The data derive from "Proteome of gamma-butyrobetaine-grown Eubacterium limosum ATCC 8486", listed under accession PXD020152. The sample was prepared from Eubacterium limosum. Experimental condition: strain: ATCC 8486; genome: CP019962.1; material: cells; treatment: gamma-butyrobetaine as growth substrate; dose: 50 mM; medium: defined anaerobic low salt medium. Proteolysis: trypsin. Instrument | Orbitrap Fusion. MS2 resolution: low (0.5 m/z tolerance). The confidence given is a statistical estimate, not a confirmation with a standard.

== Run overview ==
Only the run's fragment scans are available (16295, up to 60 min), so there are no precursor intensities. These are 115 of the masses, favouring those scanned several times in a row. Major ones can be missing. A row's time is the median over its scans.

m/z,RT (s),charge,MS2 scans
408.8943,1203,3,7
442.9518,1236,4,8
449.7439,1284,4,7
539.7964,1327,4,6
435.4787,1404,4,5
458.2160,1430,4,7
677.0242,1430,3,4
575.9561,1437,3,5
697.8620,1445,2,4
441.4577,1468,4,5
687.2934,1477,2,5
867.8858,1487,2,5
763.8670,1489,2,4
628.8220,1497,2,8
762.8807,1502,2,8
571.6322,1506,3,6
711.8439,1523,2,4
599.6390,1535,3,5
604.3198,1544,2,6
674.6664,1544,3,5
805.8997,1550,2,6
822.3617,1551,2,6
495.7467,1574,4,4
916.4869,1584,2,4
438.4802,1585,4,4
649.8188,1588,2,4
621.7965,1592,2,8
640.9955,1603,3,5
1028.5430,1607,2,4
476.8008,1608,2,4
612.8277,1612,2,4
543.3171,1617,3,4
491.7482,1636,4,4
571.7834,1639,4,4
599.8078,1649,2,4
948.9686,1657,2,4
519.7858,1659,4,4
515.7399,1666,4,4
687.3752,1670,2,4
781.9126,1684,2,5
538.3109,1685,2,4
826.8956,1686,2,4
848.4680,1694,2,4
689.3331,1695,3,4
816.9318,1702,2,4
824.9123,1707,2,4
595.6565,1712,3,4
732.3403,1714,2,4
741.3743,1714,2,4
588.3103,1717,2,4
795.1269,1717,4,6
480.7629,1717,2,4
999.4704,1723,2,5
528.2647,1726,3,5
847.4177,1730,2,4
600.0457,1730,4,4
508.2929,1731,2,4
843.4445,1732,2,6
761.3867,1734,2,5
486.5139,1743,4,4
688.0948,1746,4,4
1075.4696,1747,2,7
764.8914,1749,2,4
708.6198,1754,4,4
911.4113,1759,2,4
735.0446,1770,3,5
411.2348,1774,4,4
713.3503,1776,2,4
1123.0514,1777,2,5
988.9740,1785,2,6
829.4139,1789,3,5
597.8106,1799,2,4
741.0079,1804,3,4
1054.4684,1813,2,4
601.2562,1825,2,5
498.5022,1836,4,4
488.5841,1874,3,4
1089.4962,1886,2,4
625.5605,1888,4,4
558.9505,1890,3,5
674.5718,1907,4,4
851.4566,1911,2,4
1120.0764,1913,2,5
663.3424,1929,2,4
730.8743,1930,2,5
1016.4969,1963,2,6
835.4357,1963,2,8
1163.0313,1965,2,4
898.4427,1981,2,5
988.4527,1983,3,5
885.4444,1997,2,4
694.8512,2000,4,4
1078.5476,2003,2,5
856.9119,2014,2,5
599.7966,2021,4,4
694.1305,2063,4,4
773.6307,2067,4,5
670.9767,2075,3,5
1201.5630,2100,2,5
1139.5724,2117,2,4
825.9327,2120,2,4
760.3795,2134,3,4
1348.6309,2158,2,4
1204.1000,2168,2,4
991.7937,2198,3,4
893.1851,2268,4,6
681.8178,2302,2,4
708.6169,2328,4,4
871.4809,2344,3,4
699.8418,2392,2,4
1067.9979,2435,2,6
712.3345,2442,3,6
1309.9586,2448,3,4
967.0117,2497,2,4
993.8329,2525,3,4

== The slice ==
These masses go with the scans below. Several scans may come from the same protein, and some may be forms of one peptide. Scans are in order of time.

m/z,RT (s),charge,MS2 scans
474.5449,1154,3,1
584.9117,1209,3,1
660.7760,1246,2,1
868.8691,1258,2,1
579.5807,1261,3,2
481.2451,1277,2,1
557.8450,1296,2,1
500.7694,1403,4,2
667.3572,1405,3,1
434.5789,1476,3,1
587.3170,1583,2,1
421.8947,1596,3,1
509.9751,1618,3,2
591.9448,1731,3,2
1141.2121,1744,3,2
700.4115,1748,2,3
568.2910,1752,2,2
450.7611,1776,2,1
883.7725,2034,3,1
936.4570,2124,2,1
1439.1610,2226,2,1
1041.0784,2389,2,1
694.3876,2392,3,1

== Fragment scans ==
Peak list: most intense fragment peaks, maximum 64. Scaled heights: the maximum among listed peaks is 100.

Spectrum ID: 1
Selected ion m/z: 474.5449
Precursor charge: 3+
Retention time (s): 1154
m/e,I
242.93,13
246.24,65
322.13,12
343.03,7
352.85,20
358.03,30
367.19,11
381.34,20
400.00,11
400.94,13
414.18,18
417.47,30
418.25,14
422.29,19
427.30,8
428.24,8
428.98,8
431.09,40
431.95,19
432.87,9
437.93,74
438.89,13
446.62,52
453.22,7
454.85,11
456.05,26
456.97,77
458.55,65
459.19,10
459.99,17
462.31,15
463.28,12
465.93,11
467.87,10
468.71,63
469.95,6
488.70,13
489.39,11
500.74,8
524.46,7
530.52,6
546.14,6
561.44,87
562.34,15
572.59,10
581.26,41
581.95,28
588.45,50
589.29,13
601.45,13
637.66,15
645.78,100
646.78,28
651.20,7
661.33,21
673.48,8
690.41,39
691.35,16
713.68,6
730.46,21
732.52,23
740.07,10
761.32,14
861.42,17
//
Annotation: [(246.24, "y2"), (446.62, "y4"), (561.44, "y5"), (690.41, "y6"), (761.32, "y7"), (381.34, "y7++"), (581.26, "y10++"), (645.78, "y11++"), (417.47, "b3"), (546.14, "b4"), (661.33, "b5"), (732.52, "b6"), (861.42, "b7"), (524.46, "b9++"), (431.09, "y11+++ or b7++"), (468.71, "p-H2O+++"), (562.34, "y5 13C"), (691.35, "y6 13C")]
Call: MEREDAEDAEVK (0.99)
Source protein: Phasin family protein (B2M23_01605, A0AAC9QRB7)

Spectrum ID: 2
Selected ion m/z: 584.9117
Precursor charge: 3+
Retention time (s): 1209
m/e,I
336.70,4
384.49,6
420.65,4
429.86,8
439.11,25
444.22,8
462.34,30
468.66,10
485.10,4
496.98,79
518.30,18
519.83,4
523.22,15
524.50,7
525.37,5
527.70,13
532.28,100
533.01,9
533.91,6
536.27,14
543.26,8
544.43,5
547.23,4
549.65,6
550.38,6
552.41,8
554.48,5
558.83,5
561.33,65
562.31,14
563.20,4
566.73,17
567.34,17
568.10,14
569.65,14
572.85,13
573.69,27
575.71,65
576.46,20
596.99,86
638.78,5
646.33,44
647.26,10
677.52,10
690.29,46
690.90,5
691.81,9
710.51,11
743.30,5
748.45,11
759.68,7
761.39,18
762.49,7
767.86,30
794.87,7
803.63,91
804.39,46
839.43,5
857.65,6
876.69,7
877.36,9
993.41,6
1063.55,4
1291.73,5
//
Compared with scan 1, the neutral mass is about 331.10 Da heavier. Shifted by that mass: that scan's b3 to 748.45 (b6 here), b4 to 877.36 (b7 here), b6 to 1063.55 (b9 here).
Annotation: [(462.34, "y4"), (561.33, "y5"), (690.29, "y6"), (761.39, "y7"), (748.45, "b6"), (877.36, "b7"), (496.98, "b8++"), (1063.55, "b9"), (532.28, "b9++"), (596.99, "b10++"), (646.33, "b11++"), (710.51, "b12++"), (767.86, "b13++"), (444.22, "y4-H2O"), (543.26, "y5-H2O"), (429.86, "y8-H2O++"), (523.22, "b9-H2O++"), (439.11, "b7++ or y8++"), (536.27, "y14+++ or b14+++"), (803.63, "y14++ or b14++"), (762.49, "y7 13C")]
Call: M(+15.99)EREDAEDAEVKDAE (0.99)
Source protein: Phasin family protein (B2M23_01605, A0AAC9QRB7)

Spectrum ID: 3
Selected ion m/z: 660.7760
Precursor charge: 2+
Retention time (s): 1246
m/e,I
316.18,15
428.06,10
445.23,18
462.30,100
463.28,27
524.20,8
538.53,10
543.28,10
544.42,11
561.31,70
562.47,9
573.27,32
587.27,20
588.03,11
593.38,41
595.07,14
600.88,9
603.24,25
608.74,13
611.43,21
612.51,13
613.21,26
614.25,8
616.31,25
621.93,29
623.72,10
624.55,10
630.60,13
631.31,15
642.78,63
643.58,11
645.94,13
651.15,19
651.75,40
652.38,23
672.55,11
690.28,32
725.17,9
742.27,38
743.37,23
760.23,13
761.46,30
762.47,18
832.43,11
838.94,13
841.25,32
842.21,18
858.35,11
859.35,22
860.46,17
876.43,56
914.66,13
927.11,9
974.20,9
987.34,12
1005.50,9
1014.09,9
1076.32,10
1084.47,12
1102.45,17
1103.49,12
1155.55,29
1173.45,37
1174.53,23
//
Against scan 2, this peptide measures about 432.18 Da lighter. Shared peaks include that scan's y4, y5, y6 and y7. Moved by the same mass: that scan's b6 to 316.18 (b3 here), b7 to 445.23 (b4 here), b9 to 631.31 (b6 here).
Annotation: [(462.30, "y4"), (561.31, "y5"), (690.28, "y6"), (761.46, "y7"), (876.43, "y8"), (1005.50, "y9"), (1076.32, "y10"), (316.18, "b3"), (445.23, "b4"), (631.31, "b6"), (760.23, "b7"), (859.35, "b8"), (987.34, "b9"), (1102.45, "b10"), (1173.45, "b11"), (613.21, "b6-H2O"), (742.27, "b7-H2O"), (841.25, "b8-H2O"), (1084.47, "b10-H2O"), (1155.55, "b11-H2O"), (651.75, "p-H2O++"), (463.28, "y4 13C"), (562.47, "y5 13C"), (614.25, "b6-H2O 13C"), (743.37, "b7-H2O 13C"), (762.47, "y7 13C"), (842.21, "b8-H2O 13C"), (1103.49, "b10 13C"), (1174.53, "b11 13C")]
Call: EDAEDAEVKDAE (0.99)
Source protein: Phasin family protein (B2M23_01605, A0AAC9QRB7)

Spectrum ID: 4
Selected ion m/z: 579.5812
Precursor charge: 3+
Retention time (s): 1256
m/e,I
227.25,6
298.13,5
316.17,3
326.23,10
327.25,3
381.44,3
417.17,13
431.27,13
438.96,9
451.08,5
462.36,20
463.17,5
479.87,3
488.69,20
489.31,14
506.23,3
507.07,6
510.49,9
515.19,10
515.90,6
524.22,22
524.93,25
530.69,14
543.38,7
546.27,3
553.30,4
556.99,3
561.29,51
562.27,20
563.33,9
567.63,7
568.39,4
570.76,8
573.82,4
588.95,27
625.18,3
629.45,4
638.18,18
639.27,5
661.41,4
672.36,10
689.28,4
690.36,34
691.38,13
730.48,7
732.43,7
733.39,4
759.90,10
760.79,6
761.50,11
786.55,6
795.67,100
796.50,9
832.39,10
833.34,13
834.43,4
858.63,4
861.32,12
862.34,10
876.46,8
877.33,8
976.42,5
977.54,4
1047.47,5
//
Relative to scan 2, this peptide measures about 15.99 Da lighter. The peaks in common include that scan's y4, y5, y6 and y7. Shifted by that mass, divided by the ion's charge: that scan's b6 to 732.43, b7 to 861.32, b8++ to 488.69, b9 to 1047.47, b9++ to 524.22.
Annotation: [(462.36, "y4"), (561.29, "y5"), (690.36, "y6"), (761.50, "y7"), (381.44, "y7++"), (876.46, "y8"), (438.96, "y8++"), (417.17, "b3"), (546.27, "b4"), (732.43, "b6"), (861.32, "b7"), (431.27, "b7++"), (976.42, "b8"), (488.69, "b8++"), (1047.47, "b9"), (524.22, "b9++"), (588.95, "b10++"), (638.18, "b11++"), (759.90, "b13++"), (795.67, "b14++"), (316.17, "y3-H2O"), (543.38, "y5-H2O"), (672.36, "y6-H2O"), (515.19, "b9-H2O++"), (463.17, "y4 13C"), (562.27, "y5 13C"), (691.38, "y6 13C"), (733.39, "b6 13C"), (977.54, "b8 13C")]
Call: MEREDAEDAEVKDAE (0.99)
Source protein: Phasin family protein (B2M23_01605, A0AAC9QRB7)

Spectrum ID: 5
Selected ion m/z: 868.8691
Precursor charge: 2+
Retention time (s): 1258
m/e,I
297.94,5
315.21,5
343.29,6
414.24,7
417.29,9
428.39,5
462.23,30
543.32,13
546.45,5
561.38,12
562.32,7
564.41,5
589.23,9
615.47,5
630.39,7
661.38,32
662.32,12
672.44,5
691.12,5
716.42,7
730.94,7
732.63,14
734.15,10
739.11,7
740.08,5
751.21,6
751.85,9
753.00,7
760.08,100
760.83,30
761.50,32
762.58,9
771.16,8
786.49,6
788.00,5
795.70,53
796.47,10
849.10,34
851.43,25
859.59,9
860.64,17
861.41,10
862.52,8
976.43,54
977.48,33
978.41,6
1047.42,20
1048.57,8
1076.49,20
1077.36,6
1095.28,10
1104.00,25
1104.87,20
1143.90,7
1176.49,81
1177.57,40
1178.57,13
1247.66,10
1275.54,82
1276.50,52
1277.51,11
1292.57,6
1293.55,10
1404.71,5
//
Same neutral mass as scan 4, at another charge and at about the same time. The peaks in common include scan 4's b7, b8, b9, b13++, b14++, y4, y5 and y7.
Annotation: [(462.23, "y4"), (561.38, "y5"), (761.50, "y7"), (1076.49, "y10"), (739.11, "y13++"), (417.29, "b3"), (546.45, "b4"), (661.38, "b5"), (861.41, "b7"), (976.43, "b8"), (1047.42, "b9"), (1176.49, "b10"), (1275.54, "b11"), (760.08, "b13++"), (795.70, "b14++"), (543.32, "y5-H2O"), (672.44, "y6-H2O"), (662.32, "b5 13C"), (762.58, "y7 13C"), (977.48, "b8 13C"), (1048.57, "b9 13C"), (1077.36, "y10 13C"), (1177.57, "b10 13C"), (1276.50, "b11 13C")]
Call: MEREDAEDAEVKDAE (0.99)
Source protein: Phasin family protein (B2M23_01605, A0AAC9QRB7)

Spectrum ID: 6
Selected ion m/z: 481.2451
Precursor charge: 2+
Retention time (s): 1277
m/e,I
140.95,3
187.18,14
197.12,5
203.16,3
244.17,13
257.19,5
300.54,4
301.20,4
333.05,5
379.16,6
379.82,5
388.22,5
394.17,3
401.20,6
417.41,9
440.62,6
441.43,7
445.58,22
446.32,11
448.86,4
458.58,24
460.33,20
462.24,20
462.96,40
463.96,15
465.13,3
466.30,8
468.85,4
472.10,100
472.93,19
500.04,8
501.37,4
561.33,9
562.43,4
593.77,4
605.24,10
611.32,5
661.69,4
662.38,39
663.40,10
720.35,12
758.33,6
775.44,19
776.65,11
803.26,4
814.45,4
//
Annotation: [(333.05, "y3"), (462.24, "y4"), (561.33, "y5"), (662.38, "y6"), (775.44, "y7"), (388.22, "y7++"), (401.20, "b4"), (758.33, "b7"), (611.32, "b6-H2O"), (187.18, "b2 or y2-NH3"), (472.10, "p-H2O++"), (562.43, "y5 13C"), (663.40, "y6 13C")]
Call: GELTVEQ(+0.98)GK (0.98)
Source protein: Phasin family protein (B2M23_01605, A0AAC9QRB7)

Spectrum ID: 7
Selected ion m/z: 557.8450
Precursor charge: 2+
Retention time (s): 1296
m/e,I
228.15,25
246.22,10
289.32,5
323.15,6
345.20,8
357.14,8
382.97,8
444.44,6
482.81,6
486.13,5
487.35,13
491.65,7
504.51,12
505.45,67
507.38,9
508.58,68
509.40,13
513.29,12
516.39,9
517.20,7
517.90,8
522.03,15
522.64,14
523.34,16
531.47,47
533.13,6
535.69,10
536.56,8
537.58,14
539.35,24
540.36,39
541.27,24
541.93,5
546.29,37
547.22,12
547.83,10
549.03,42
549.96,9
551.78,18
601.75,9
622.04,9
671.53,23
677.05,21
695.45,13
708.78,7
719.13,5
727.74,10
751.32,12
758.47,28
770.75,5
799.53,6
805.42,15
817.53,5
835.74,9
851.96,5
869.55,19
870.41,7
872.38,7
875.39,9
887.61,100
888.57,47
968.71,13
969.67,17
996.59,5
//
Annotation: [(246.22, "y2"), (345.20, "y3"), (444.44, "y4"), (758.47, "y7"), (887.61, "y8"), (508.58, "y9++"), (228.15, "b2"), (357.14, "b3"), (671.53, "b6"), (869.55, "b8"), (968.71, "b9"), (549.03, "p-H2O++"), (870.41, "b8 13C"), (888.57, "y8 13C")]
Call: VKENVTVVVK (0.99)
Source protein: Phasin family protein (B2M23_01605, A0AAC9QRB7)

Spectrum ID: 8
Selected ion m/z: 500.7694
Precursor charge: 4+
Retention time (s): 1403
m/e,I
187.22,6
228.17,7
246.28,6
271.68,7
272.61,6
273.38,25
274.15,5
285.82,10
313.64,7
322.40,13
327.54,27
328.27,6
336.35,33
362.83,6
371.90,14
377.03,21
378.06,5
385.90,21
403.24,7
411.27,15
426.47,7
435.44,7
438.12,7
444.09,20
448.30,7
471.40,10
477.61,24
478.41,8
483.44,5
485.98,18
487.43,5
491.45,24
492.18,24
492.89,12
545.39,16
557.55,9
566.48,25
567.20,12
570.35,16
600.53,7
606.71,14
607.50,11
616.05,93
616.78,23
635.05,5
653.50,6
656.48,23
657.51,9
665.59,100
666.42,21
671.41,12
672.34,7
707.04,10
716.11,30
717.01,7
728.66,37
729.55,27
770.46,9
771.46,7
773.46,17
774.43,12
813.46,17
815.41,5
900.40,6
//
Annotation: [(448.30, "y4"), (545.39, "y5"), (273.38, "y5++"), (566.48, "y10++"), (616.05, "y11++"), (665.59, "y12++"), (716.11, "y13++"), (228.17, "b2"), (471.40, "b4"), (570.35, "b5"), (285.82, "b5++"), (671.41, "b6"), (336.35, "b6++"), (770.46, "b7"), (385.90, "b7++"), (435.44, "b8++"), (728.66, "b13++"), (606.71, "b11++ or y11-H2O++")]
Call: VKENVTVVVKDDEPSVDK (0.99)
Source protein: Phasin family protein (B2M23_01605, A0AAC9QRB7)

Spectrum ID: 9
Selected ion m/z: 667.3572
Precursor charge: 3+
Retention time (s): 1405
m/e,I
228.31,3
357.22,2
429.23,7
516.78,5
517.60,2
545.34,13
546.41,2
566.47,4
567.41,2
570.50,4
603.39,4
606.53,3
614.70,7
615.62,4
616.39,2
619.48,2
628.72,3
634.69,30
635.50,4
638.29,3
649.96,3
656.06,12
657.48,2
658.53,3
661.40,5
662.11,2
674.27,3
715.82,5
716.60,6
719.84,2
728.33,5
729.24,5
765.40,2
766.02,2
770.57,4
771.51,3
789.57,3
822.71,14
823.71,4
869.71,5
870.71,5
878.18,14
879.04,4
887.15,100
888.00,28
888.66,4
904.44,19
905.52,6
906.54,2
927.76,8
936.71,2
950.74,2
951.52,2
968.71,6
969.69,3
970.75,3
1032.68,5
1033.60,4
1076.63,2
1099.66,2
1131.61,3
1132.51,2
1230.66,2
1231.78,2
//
Same neutral mass as scan 8, in a different charge state and at about the same time. The peaks in common include that scan's b2, b5, b7, y5 and y10++.
Annotation: [(545.34, "y5"), (789.57, "y7"), (904.44, "y8"), (1032.68, "y9"), (516.78, "y9++"), (1131.61, "y10"), (566.47, "y10++"), (1230.66, "y11"), (822.71, "y15++"), (887.15, "y16++"), (634.69, "y17+++"), (228.31, "b2"), (357.22, "b3"), (570.50, "b5"), (770.57, "b7"), (869.71, "b8"), (968.71, "b9"), (606.53, "b11++"), (927.76, "b17++"), (878.18, "y16-H2O++"), (546.41, "y5 13C"), (905.52, "y8 13C"), (969.69, "b9 13C"), (1033.60, "y9 13C"), (1132.51, "y10 13C"), (1231.78, "y11 13C")]
Call: VKENVTVVVKDDEPSVDK (0.99)
Source protein: Phasin family protein (B2M23_01605, A0AAC9QRB7)

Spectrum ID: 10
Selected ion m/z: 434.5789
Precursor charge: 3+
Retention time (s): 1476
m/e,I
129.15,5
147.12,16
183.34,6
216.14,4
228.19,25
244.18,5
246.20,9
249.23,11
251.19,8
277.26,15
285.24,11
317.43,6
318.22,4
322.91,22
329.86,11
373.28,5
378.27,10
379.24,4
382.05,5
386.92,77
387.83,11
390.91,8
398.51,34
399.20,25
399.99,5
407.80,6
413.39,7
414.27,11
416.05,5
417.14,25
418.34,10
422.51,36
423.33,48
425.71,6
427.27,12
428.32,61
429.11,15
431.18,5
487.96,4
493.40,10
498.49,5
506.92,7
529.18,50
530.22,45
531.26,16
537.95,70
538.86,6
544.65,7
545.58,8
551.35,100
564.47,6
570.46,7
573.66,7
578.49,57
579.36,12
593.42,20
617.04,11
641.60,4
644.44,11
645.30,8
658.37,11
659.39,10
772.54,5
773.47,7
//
Annotation: [(147.12, "y1"), (246.20, "y2"), (431.18, "y4"), (658.37, "y6"), (329.86, "y6++"), (773.47, "y7"), (537.95, "y10++"), (228.19, "b2"), (644.44, "b6"), (322.91, "b6++"), (772.54, "b7"), (386.92, "b7++"), (493.40, "b9++"), (578.49, "b11++"), (129.15, "y1-H2O"), (414.27, "y4-NH3"), (427.27, "b8-H2O++"), (529.18, "b5 or b10++")]
Call: KVPGFDQVNAVK (0.99)
Source protein: ABC transporter substrate-binding protein (B2M23_11460, A0AAC9QUW3)

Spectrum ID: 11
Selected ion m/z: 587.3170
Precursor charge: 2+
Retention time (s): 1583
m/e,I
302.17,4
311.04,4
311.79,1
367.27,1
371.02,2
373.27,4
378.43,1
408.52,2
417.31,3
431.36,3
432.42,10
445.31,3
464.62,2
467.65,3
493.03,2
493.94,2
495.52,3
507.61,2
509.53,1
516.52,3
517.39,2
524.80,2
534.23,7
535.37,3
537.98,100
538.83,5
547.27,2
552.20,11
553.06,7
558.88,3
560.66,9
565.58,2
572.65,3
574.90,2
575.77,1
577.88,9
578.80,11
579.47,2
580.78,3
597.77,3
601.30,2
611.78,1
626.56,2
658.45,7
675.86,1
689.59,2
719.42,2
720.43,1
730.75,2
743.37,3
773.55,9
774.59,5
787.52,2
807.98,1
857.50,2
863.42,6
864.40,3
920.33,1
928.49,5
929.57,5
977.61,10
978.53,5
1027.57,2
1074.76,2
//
Relative to scan 10, this peptide measures about 128.10 Da lighter. The peaks in common include that scan's y4, y6, y7 and y10++.
Annotation: [(431.36, "y4"), (658.45, "y6"), (773.55, "y7"), (977.61, "y9"), (537.98, "y10++"), (743.37, "b7"), (857.50, "b8"), (928.49, "b9"), (1027.57, "b10"), (373.27, "a4"), (774.59, "y7 13C"), (978.53, "y9 13C")]
Call: VPGFDQVNAVK (0.99)
Source protein: ABC transporter substrate-binding protein (B2M23_11460, A0AAC9QUW3)

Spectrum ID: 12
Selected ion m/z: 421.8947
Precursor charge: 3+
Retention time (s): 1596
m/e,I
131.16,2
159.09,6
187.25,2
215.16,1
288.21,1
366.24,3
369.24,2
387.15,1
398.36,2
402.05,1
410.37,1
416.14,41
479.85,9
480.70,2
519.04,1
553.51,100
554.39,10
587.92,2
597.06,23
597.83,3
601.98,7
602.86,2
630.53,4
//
Annotation: [(366.24, "y6++"), (479.85, "y8++"), (553.51, "y9++"), (369.24, "y9+++"), (597.06, "y10++"), (159.09, "b2"), (587.92, "y10-H2O++")]
Call: ASFNLGEELRK (0.99)
Source protein: Phasin family protein (B2M23_01605, A0AAC9QRB7)

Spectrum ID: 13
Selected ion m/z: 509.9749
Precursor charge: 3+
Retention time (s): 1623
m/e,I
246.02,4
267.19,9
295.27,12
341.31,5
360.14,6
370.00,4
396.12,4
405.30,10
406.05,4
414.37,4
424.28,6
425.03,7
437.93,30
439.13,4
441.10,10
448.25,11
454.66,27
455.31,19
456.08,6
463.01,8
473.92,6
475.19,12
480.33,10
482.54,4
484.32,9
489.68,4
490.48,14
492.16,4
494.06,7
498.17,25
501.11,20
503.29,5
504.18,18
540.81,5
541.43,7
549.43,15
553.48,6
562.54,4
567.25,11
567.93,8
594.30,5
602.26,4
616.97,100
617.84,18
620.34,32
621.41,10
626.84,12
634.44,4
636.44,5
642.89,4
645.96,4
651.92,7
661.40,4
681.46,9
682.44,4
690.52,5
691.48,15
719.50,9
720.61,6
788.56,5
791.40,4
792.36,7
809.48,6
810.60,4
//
Annotation: [(448.25, "y4"), (549.43, "y5"), (620.34, "y6"), (719.50, "y7"), (473.92, "y10++"), (681.46, "b7"), (809.48, "b9"), (405.30, "b9++"), (490.48, "b11++"), (626.84, "b14++"), (691.48, "b15++ or y15-H2O++"), (504.18, "p-H2O+++"), (621.41, "y6 13C"), (682.44, "b7 13C"), (810.60, "b9 13C")]
Call: KVLLAGVGAVATTAEK (0.99)
Source protein: Phasin family protein (B2M23_01605, A0AAC9QRB7)

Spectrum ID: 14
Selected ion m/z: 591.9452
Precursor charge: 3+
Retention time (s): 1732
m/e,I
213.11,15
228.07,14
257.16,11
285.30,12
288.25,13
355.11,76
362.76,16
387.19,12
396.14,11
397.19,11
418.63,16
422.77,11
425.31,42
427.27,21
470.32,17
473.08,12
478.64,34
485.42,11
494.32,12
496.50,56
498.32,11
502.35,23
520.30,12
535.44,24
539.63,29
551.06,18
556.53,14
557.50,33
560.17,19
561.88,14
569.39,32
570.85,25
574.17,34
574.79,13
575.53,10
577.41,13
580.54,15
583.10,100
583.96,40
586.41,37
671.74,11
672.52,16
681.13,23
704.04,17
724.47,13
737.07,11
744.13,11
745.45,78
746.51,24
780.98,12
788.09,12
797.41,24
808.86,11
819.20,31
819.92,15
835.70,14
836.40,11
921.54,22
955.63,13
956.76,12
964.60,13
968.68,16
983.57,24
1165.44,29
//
Annotation: [(288.25, "y2"), (425.31, "y3"), (496.50, "y4"), (724.47, "y6"), (362.76, "y6++"), (427.27, "y7++"), (968.68, "y8"), (681.13, "y12++"), (745.45, "y13++"), (819.20, "y14++"), (285.30, "b2"), (921.54, "b8"), (1165.44, "b10"), (583.10, "b10++"), (744.13, "b13++"), (257.16, "a2"), (586.41, "p-H2O+++")]
Call: HFEASSFDEDIAHLR (0.99)
Source protein: Methylenetetrahydrofolate reductase (B2M23_18520, A0AAC9QX94)

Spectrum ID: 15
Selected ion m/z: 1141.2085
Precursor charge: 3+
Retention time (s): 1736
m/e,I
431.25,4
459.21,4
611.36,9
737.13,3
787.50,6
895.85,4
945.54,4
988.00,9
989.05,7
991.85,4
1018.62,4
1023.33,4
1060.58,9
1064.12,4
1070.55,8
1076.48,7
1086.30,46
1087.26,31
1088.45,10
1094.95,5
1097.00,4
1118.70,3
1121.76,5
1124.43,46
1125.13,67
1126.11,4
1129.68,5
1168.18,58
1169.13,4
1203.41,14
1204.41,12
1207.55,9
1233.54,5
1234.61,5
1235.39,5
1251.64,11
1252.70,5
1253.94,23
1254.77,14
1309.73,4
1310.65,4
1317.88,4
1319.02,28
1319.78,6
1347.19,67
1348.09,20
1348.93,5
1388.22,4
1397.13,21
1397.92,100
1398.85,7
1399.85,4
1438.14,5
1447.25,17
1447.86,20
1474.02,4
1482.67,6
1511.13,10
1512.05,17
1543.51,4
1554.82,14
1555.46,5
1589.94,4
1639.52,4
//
Annotation: [(988.00, "y18++"), (1086.30, "y20++"), (1203.41, "y22++"), (1253.94, "y23++"), (1397.13, "y26++"), (1511.13, "y29++"), (1589.94, "y31++"), (459.21, "b6"), (787.50, "b10"), (1251.64, "b14"), (1447.86, "b16"), (1118.70, "b24++"), (1388.22, "y26-H2O++"), (611.36, "b8-H2O"), (1070.55, "b13-H2O"), (1233.54, "b14-H2O"), (431.25, "a6"), (1060.58, "y31+++ or a13"), (1234.61, "b14-H2O 13C"), (1252.70, "b14 13C")]
Call: GGEASGAVTGETAYPVSVSDDLGN(+0.98)NVEIEKEPTK (0.40); GGEASGAVTGETAYPVSVSDDLGNN(+0.98)VEIEKEPTK (0.35)
The peaks do not settle the modification site.
Source protein: ABC transporter substrate-binding protein (B2M23_11460, A0AAC9QUW3), if the peptide is right

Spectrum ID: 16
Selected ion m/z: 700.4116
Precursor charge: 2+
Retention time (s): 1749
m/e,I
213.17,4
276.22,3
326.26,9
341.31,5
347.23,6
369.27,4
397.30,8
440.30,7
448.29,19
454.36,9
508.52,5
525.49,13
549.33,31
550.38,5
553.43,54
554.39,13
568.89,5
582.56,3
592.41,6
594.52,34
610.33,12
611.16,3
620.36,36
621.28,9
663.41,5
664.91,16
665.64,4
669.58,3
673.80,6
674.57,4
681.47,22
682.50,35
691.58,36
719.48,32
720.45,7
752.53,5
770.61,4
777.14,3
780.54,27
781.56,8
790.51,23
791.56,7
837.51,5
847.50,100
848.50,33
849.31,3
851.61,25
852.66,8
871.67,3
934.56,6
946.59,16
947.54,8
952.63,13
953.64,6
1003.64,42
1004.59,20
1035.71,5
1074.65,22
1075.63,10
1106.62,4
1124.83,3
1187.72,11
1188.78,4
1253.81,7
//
Against scan 13, this peptide measures about 128.09 Da lighter. Recurring here: that scan's y4, y5, y6 and y7. Moved by the same mass: that scan's b7 to 553.43 (b6 here), b9 to 681.47 (b8 here).
Annotation: [(276.22, "y2"), (347.23, "y3"), (448.29, "y4"), (549.33, "y5"), (620.36, "y6"), (719.48, "y7"), (790.51, "y8"), (847.50, "y9"), (946.59, "y10"), (1003.64, "y11"), (1074.65, "y12"), (1187.72, "y13"), (594.52, "y13++"), (213.17, "b2"), (326.26, "b3"), (397.30, "b4"), (454.36, "b5"), (553.43, "b6"), (610.33, "b7"), (681.47, "b8"), (780.54, "b9"), (851.61, "b10"), (952.63, "b11"), (1124.83, "b13"), (1253.81, "b14"), (592.41, "b7-H2O"), (663.41, "b8-H2O"), (934.56, "b11-H2O"), (1035.71, "b12-H2O"), (1106.62, "b13-H2O"), (369.27, "a4"), (525.49, "a6"), (752.53, "a9"), (691.58, "p-H2O++"), (550.38, "y5 13C"), (554.39, "b6 13C"), (611.16, "b7 13C"), (621.28, "y6 13C"), (720.45, "y7 13C"), (781.56, "b9 13C"), (791.56, "y8 13C"), (848.50, "y9 13C"), (852.66, "b10 13C"), (947.54, "y10 13C"), (953.64, "b11 13C"), (1004.59, "y11 13C"), (1075.63, "y12 13C"), (1188.78, "y13 13C")]
Call: VLLAGVGAVATTAEK (0.99)
Source protein: Phasin family protein (B2M23_01605, A0AAC9QRB7)

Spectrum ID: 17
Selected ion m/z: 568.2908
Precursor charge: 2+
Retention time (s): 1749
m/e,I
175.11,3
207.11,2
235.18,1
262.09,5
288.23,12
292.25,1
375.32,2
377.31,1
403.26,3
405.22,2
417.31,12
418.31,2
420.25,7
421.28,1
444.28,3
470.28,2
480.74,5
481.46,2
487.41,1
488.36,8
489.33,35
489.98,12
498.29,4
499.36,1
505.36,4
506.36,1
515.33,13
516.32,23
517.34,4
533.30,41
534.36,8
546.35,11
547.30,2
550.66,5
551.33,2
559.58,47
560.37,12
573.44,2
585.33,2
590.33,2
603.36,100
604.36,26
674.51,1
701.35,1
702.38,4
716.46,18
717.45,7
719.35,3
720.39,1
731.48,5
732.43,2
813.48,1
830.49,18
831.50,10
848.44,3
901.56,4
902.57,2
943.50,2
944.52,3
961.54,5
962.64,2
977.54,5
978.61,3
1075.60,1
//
Annotation: [(175.11, "y1"), (417.31, "y3"), (546.35, "y4"), (603.36, "y5"), (716.46, "y6"), (830.49, "y7"), (977.54, "y8"), (489.33, "y8++"), (420.25, "b4"), (533.30, "b5"), (590.33, "b6"), (719.35, "b7"), (848.44, "b8"), (961.54, "b9"), (585.33, "y5-H2O"), (403.26, "b4-NH3"), (515.33, "b5-H2O"), (516.32, "b5-NH3"), (702.38, "b7-NH3"), (944.52, "b9-NH3"), (505.36, "a5"), (288.23, "y2 or b3-H2O"), (559.58, "p-H2O++"), (418.31, "y3 13C"), (421.28, "b4 13C"), (517.34, "b5-NH3 13C"), (534.36, "b5 13C"), (547.30, "y4 13C"), (604.36, "y5 13C"), (717.45, "y6 13C"), (720.39, "b7 13C"), (831.50, "y7 13C"), (962.64, "b9 13C"), (978.61, "y8 13C")]
Call: ASFNLGEELR (0.99)
Source protein: Phasin family protein (B2M23_01605, A0AAC9QRB7)

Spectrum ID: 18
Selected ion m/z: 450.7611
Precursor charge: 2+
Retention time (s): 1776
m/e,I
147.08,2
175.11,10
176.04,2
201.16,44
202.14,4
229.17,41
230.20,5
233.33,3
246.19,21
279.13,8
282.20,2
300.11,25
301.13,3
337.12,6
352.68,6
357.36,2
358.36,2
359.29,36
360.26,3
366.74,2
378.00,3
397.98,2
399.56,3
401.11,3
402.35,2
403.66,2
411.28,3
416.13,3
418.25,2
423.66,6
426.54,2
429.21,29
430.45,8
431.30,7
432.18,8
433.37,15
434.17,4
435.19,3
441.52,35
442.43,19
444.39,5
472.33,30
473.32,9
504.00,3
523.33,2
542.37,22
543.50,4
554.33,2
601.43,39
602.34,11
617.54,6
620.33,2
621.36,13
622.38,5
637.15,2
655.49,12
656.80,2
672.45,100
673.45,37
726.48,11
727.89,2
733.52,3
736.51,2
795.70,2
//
Annotation: [(175.11, "y1"), (246.19, "y2"), (359.29, "y3"), (472.33, "y4"), (601.43, "y5"), (672.45, "y6"), (229.17, "b2"), (300.11, "b3"), (429.21, "b4"), (542.37, "b5"), (655.49, "b6"), (726.48, "b7"), (282.20, "b3-H2O"), (411.28, "b4-H2O"), (201.16, "a2"), (441.52, "p-H2O++"), (360.26, "y3 13C"), (473.32, "y4 13C"), (543.50, "b5 13C"), (602.34, "y5 13C"), (673.45, "y6 13C")]
Call: DLAEIIAR (0.99)
Source protein: Methylenetetrahydrofolate reductase (B2M23_18520, A0AAC9QX94)

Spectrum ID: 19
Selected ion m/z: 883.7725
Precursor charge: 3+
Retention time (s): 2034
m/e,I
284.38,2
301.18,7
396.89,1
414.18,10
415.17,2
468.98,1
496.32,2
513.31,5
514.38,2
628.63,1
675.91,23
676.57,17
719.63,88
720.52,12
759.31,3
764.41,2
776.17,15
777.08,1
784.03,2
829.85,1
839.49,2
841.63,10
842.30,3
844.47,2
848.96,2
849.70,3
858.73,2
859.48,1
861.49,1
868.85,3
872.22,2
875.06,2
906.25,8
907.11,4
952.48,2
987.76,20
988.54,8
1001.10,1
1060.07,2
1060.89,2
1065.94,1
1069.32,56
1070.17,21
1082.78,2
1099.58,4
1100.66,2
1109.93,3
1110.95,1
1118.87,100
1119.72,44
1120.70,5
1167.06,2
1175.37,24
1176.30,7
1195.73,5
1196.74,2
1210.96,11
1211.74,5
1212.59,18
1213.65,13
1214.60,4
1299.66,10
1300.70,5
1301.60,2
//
Annotation: [(675.91, "y12++"), (719.63, "y13++"), (776.17, "y14++"), (841.63, "y15++"), (906.25, "y16++"), (987.76, "y17++"), (1069.32, "y18++"), (1118.87, "y19++"), (1175.37, "y20++"), (1210.96, "y21++"), (301.18, "b3"), (414.18, "b4"), (513.31, "b5"), (839.49, "b7"), (1099.58, "b9"), (1212.59, "b10"), (1299.66, "b11"), (415.17, "b4 13C"), (514.38, "b5 13C"), (1100.66, "b9 13C"), (1213.65, "b10 13C"), (1300.70, "b11 13C")]
Call: NDAIVYYEMLSPDSDLIQRPGPR (0.99)
Source protein: ABC transporter substrate-binding protein (B2M23_11460, A0AAC9QUW3)

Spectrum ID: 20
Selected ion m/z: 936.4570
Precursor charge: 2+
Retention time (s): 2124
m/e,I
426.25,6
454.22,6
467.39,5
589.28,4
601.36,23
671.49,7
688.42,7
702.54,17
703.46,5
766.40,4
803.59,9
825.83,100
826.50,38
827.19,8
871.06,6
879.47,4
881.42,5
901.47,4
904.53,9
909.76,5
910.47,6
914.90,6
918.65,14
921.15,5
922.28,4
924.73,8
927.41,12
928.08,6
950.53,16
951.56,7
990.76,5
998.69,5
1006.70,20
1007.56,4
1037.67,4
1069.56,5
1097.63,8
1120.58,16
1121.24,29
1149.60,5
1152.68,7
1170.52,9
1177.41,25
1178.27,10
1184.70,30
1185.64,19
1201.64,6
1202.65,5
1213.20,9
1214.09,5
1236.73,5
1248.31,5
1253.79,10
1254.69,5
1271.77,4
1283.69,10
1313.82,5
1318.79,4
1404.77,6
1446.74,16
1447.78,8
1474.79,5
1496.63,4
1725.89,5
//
Annotation: [(601.36, "y5"), (702.54, "y6"), (803.59, "y7"), (950.53, "y8"), (1097.63, "y9"), (1184.70, "y10"), (1283.69, "y11"), (1446.74, "y12"), (879.47, "y15++"), (426.25, "b4"), (589.28, "b5"), (688.42, "b6"), (1069.56, "b9"), (1170.52, "b10"), (1271.77, "b11"), (1725.89, "b15"), (671.49, "b6-NH3"), (904.53, "b8-H2O"), (1152.68, "b10-H2O"), (927.41, "p-H2O++"), (703.46, "y6 13C"), (951.56, "y8 13C"), (1185.64, "y10 13C"), (1447.78, "y12 13C")]
Call: NPDVYVSFFTTPDEIK (0.99)
Source protein: ABC transporter substrate-binding protein (B2M23_11460, A0AAC9QUW3)

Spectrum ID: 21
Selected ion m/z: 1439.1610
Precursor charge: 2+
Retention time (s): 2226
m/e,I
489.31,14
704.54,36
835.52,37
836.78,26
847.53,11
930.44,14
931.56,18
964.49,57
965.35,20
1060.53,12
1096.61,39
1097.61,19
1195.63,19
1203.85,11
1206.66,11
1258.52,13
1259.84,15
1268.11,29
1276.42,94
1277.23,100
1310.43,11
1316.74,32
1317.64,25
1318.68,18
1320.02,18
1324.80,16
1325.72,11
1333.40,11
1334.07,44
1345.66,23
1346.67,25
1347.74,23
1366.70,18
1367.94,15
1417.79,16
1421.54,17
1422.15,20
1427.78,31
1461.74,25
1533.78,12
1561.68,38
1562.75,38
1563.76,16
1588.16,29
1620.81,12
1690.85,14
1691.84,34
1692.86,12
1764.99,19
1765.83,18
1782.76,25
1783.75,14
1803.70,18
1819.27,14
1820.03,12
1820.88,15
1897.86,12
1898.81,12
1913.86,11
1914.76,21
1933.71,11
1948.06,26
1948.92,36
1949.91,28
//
Annotation: [(489.31, "y4"), (704.54, "y6"), (835.52, "y7"), (964.49, "y8"), (1258.52, "y10"), (1345.66, "y11"), (1561.68, "y13"), (1690.85, "y14"), (1948.06, "y16"), (1276.42, "y21++"), (1333.40, "y22++"), (930.44, "b8"), (1316.74, "b11"), (1417.79, "b12"), (1782.76, "b15"), (1913.86, "b16"), (1764.99, "b15-H2O"), (965.35, "y8 13C"), (1317.64, "b11 13C"), (1562.75, "y13 13C"), (1783.75, "b15 13C"), (1948.92, "y16 13C")]
Call: VINPETYIEQETDSYMEMNTTQIK (0.99)
Source protein: ABC transporter permease (B2M23_00715, A0AAC9QYI7)

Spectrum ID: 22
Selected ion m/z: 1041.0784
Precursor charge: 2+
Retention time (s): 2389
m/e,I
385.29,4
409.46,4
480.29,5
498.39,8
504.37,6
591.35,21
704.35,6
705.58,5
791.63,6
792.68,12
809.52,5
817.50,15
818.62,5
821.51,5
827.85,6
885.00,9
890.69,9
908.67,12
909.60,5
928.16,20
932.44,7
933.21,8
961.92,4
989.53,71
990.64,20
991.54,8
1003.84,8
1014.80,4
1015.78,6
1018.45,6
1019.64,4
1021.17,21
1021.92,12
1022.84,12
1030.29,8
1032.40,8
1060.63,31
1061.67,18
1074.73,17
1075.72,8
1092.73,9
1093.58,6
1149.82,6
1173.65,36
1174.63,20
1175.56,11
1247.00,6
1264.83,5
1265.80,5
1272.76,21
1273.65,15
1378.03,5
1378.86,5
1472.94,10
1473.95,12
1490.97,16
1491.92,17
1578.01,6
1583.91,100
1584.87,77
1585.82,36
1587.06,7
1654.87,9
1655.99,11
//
Annotation: [(504.37, "y4"), (591.35, "y5"), (704.35, "y6"), (817.50, "y7"), (932.44, "y8"), (989.53, "y9"), (1060.63, "y10"), (1173.65, "y11"), (1272.76, "y12"), (1583.91, "y15"), (792.68, "y15++"), (1654.87, "y16"), (928.16, "y18++"), (498.39, "b5"), (809.52, "b8"), (908.67, "b9"), (1092.73, "b11"), (1149.82, "b12"), (1264.83, "b13"), (1378.03, "b14"), (1490.97, "b15"), (1578.01, "b16"), (409.46, "b4-H2O"), (480.29, "b5-H2O"), (791.63, "b8-H2O"), (890.69, "b9-H2O"), (1074.73, "b11-H2O"), (1472.94, "b15-H2O"), (1032.40, "p-H2O++"), (818.62, "y7 13C"), (909.60, "b9 13C"), (990.64, "y9 13C"), (1061.67, "y10 13C"), (1075.72, "b11-H2O 13C"), (1093.58, "b11 13C"), (1174.63, "y11 13C"), (1265.80, "b13 13C"), (1273.65, "y12 13C"), (1491.92, "b15 13C"), (1584.87, "y15 13C"), (1655.99, "y16 13C")]
Call: IISLAPDVVLAGDLISDDVR (0.99)
Source protein: ABC transporter substrate-binding protein (B2M23_11460, A0AAC9QUW3)

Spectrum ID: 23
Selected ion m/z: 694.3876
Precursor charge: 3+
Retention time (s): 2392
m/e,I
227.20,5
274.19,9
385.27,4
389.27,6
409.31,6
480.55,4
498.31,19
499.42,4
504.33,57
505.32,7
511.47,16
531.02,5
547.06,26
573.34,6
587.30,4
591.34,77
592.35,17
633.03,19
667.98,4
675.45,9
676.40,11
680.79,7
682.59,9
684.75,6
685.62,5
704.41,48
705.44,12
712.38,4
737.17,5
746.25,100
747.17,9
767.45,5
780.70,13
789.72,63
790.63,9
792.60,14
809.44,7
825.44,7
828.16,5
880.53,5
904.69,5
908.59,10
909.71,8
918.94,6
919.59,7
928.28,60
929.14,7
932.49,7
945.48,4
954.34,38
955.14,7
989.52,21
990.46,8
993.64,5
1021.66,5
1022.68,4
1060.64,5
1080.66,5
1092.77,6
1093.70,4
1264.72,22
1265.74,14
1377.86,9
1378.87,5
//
The same neutral mass as scan 22, at another charge and at about the same time. The peaks in common include scan 22's y4, y5, y6, y8, y9, y10, y15++ and y18++.
Annotation: [(274.19, "y2"), (389.27, "y3"), (504.33, "y4"), (591.34, "y5"), (704.41, "y6"), (932.49, "y8"), (989.52, "y9"), (1060.64, "y10"), (531.02, "y10++"), (587.30, "y11++"), (792.60, "y15++"), (828.16, "y16++"), (928.28, "y18++"), (227.20, "b2"), (498.31, "b5"), (809.44, "b8"), (908.59, "b9"), (1021.66, "b10"), (511.47, "b10++"), (1092.77, "b11"), (547.06, "b11++"), (1264.72, "b13"), (633.03, "b13++"), (1377.86, "b14"), (746.25, "b15++"), (789.72, "b16++"), (904.69, "b18++"), (954.34, "b19++"), (573.34, "y5-H2O"), (737.17, "b15-H2O++"), (780.70, "b16-H2O++"), (499.42, "b5 13C"), (505.32, "y4 13C"), (592.35, "y5 13C"), (705.44, "y6 13C"), (990.46, "y9 13C"), (1022.68, "b10 13C"), (1093.70, "b11 13C"), (1265.74, "b13 13C"), (1378.87, "b14 13C")]
Call: IISLAPDVVLAGDLISDDVR (0.99)
Source protein: ABC transporter substrate-binding protein (B2M23_11460, A0AAC9QUW3)

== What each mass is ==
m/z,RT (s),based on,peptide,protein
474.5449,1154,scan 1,MEREDAEDAEVK,Phasin family protein (A0AAC9QRB7)
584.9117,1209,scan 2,M(+15.99)EREDAEDAEVKDAE,Phasin family protein (A0AAC9QRB7)
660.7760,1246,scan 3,EDAEDAEVKDAE,Phasin family protein (A0AAC9QRB7)
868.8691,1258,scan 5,MEREDAEDAEVKDAE,Phasin family protein (A0AAC9QRB7)
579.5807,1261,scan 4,MEREDAEDAEVKDAE,Phasin family protein (A0AAC9QRB7)
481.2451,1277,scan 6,GELTVEQ(+0.98)GK,Phasin family protein (A0AAC9QRB7)
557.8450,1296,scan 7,VKENVTVVVK,Phasin family protein (A0AAC9QRB7)
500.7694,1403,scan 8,VKENVTVVVKDDEPSVDK,Phasin family protein (A0AAC9QRB7)
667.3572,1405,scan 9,VKENVTVVVKDDEPSVDK,Phasin family protein (A0AAC9QRB7)
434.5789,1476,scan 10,KVPGFDQVNAVK,ABC transporter substrate-binding protein (A0AAC9QUW3)
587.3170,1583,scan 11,VPGFDQVNAVK,ABC transporter substrate-binding protein (A0AAC9QUW3)
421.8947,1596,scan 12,ASFNLGEELRK,Phasin family protein (A0AAC9QRB7)
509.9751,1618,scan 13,KVLLAGVGAVATTAEK,Phasin family protein (A0AAC9QRB7)
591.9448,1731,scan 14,HFEASSFDEDIAHLR,Methylenetetrahydrofolate reductase (A0AAC9QX94)
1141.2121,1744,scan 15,GGEASGAVTGETAYPVSVSDDLGN(+0.98)NVEIEKEPTK (only a guess),"ABC transporter substrate-binding protein (A0AAC9QUW3), if the peptide is right"
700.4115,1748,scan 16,VLLAGVGAVATTAEK,Phasin family protein (A0AAC9QRB7)
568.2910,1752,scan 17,ASFNLGEELR,Phasin family protein (A0AAC9QRB7)
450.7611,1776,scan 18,DLAEIIAR,Methylenetetrahydrofolate reductase (A0AAC9QX94)
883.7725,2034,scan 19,NDAIVYYEMLSPDSDLIQRPGPR,ABC transporter substrate-binding protein (A0AAC9QUW3)
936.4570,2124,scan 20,NPDVYVSFFTTPDEIK,ABC transporter substrate-binding protein (A0AAC9QUW3)
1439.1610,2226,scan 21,VINPETYIEQETDSYMEMNTTQIK,ABC transporter permease (A0AAC9QYI7)
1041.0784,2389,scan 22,IISLAPDVVLAGDLISDDVR,ABC transporter substrate-binding protein (A0AAC9QUW3)
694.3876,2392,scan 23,IISLAPDVVLAGDLISDDVR,ABC transporter substrate-binding protein (A0AAC9QUW3)

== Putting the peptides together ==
- Scans 1, 2, 3, 4, 5, 6, 7, 8, 9, 12, 13, 16 and 17: 10 peptides of Phasin family protein (B2M23_01605, A0AAC9QRB7). These scans cover residues 2-27, 39-47, 61-78 and 101-115 of its 115 residues.
- Scans 10, 11, 19, 20, 22 and 23: 5 peptides of ABC transporter substrate-binding protein (B2M23_11460, A0AAC9QUW3). These scans cover residues 116-135 and 248-298 of its 316 residues. Scan 15 may belong here too.
- Scans 14 and 18: 2 peptides of Methylenetetrahydrofolate reductase (B2M23_18520, A0AAC9QX94). These scans cover residues 148-162 and 226-233 of its 285 residues.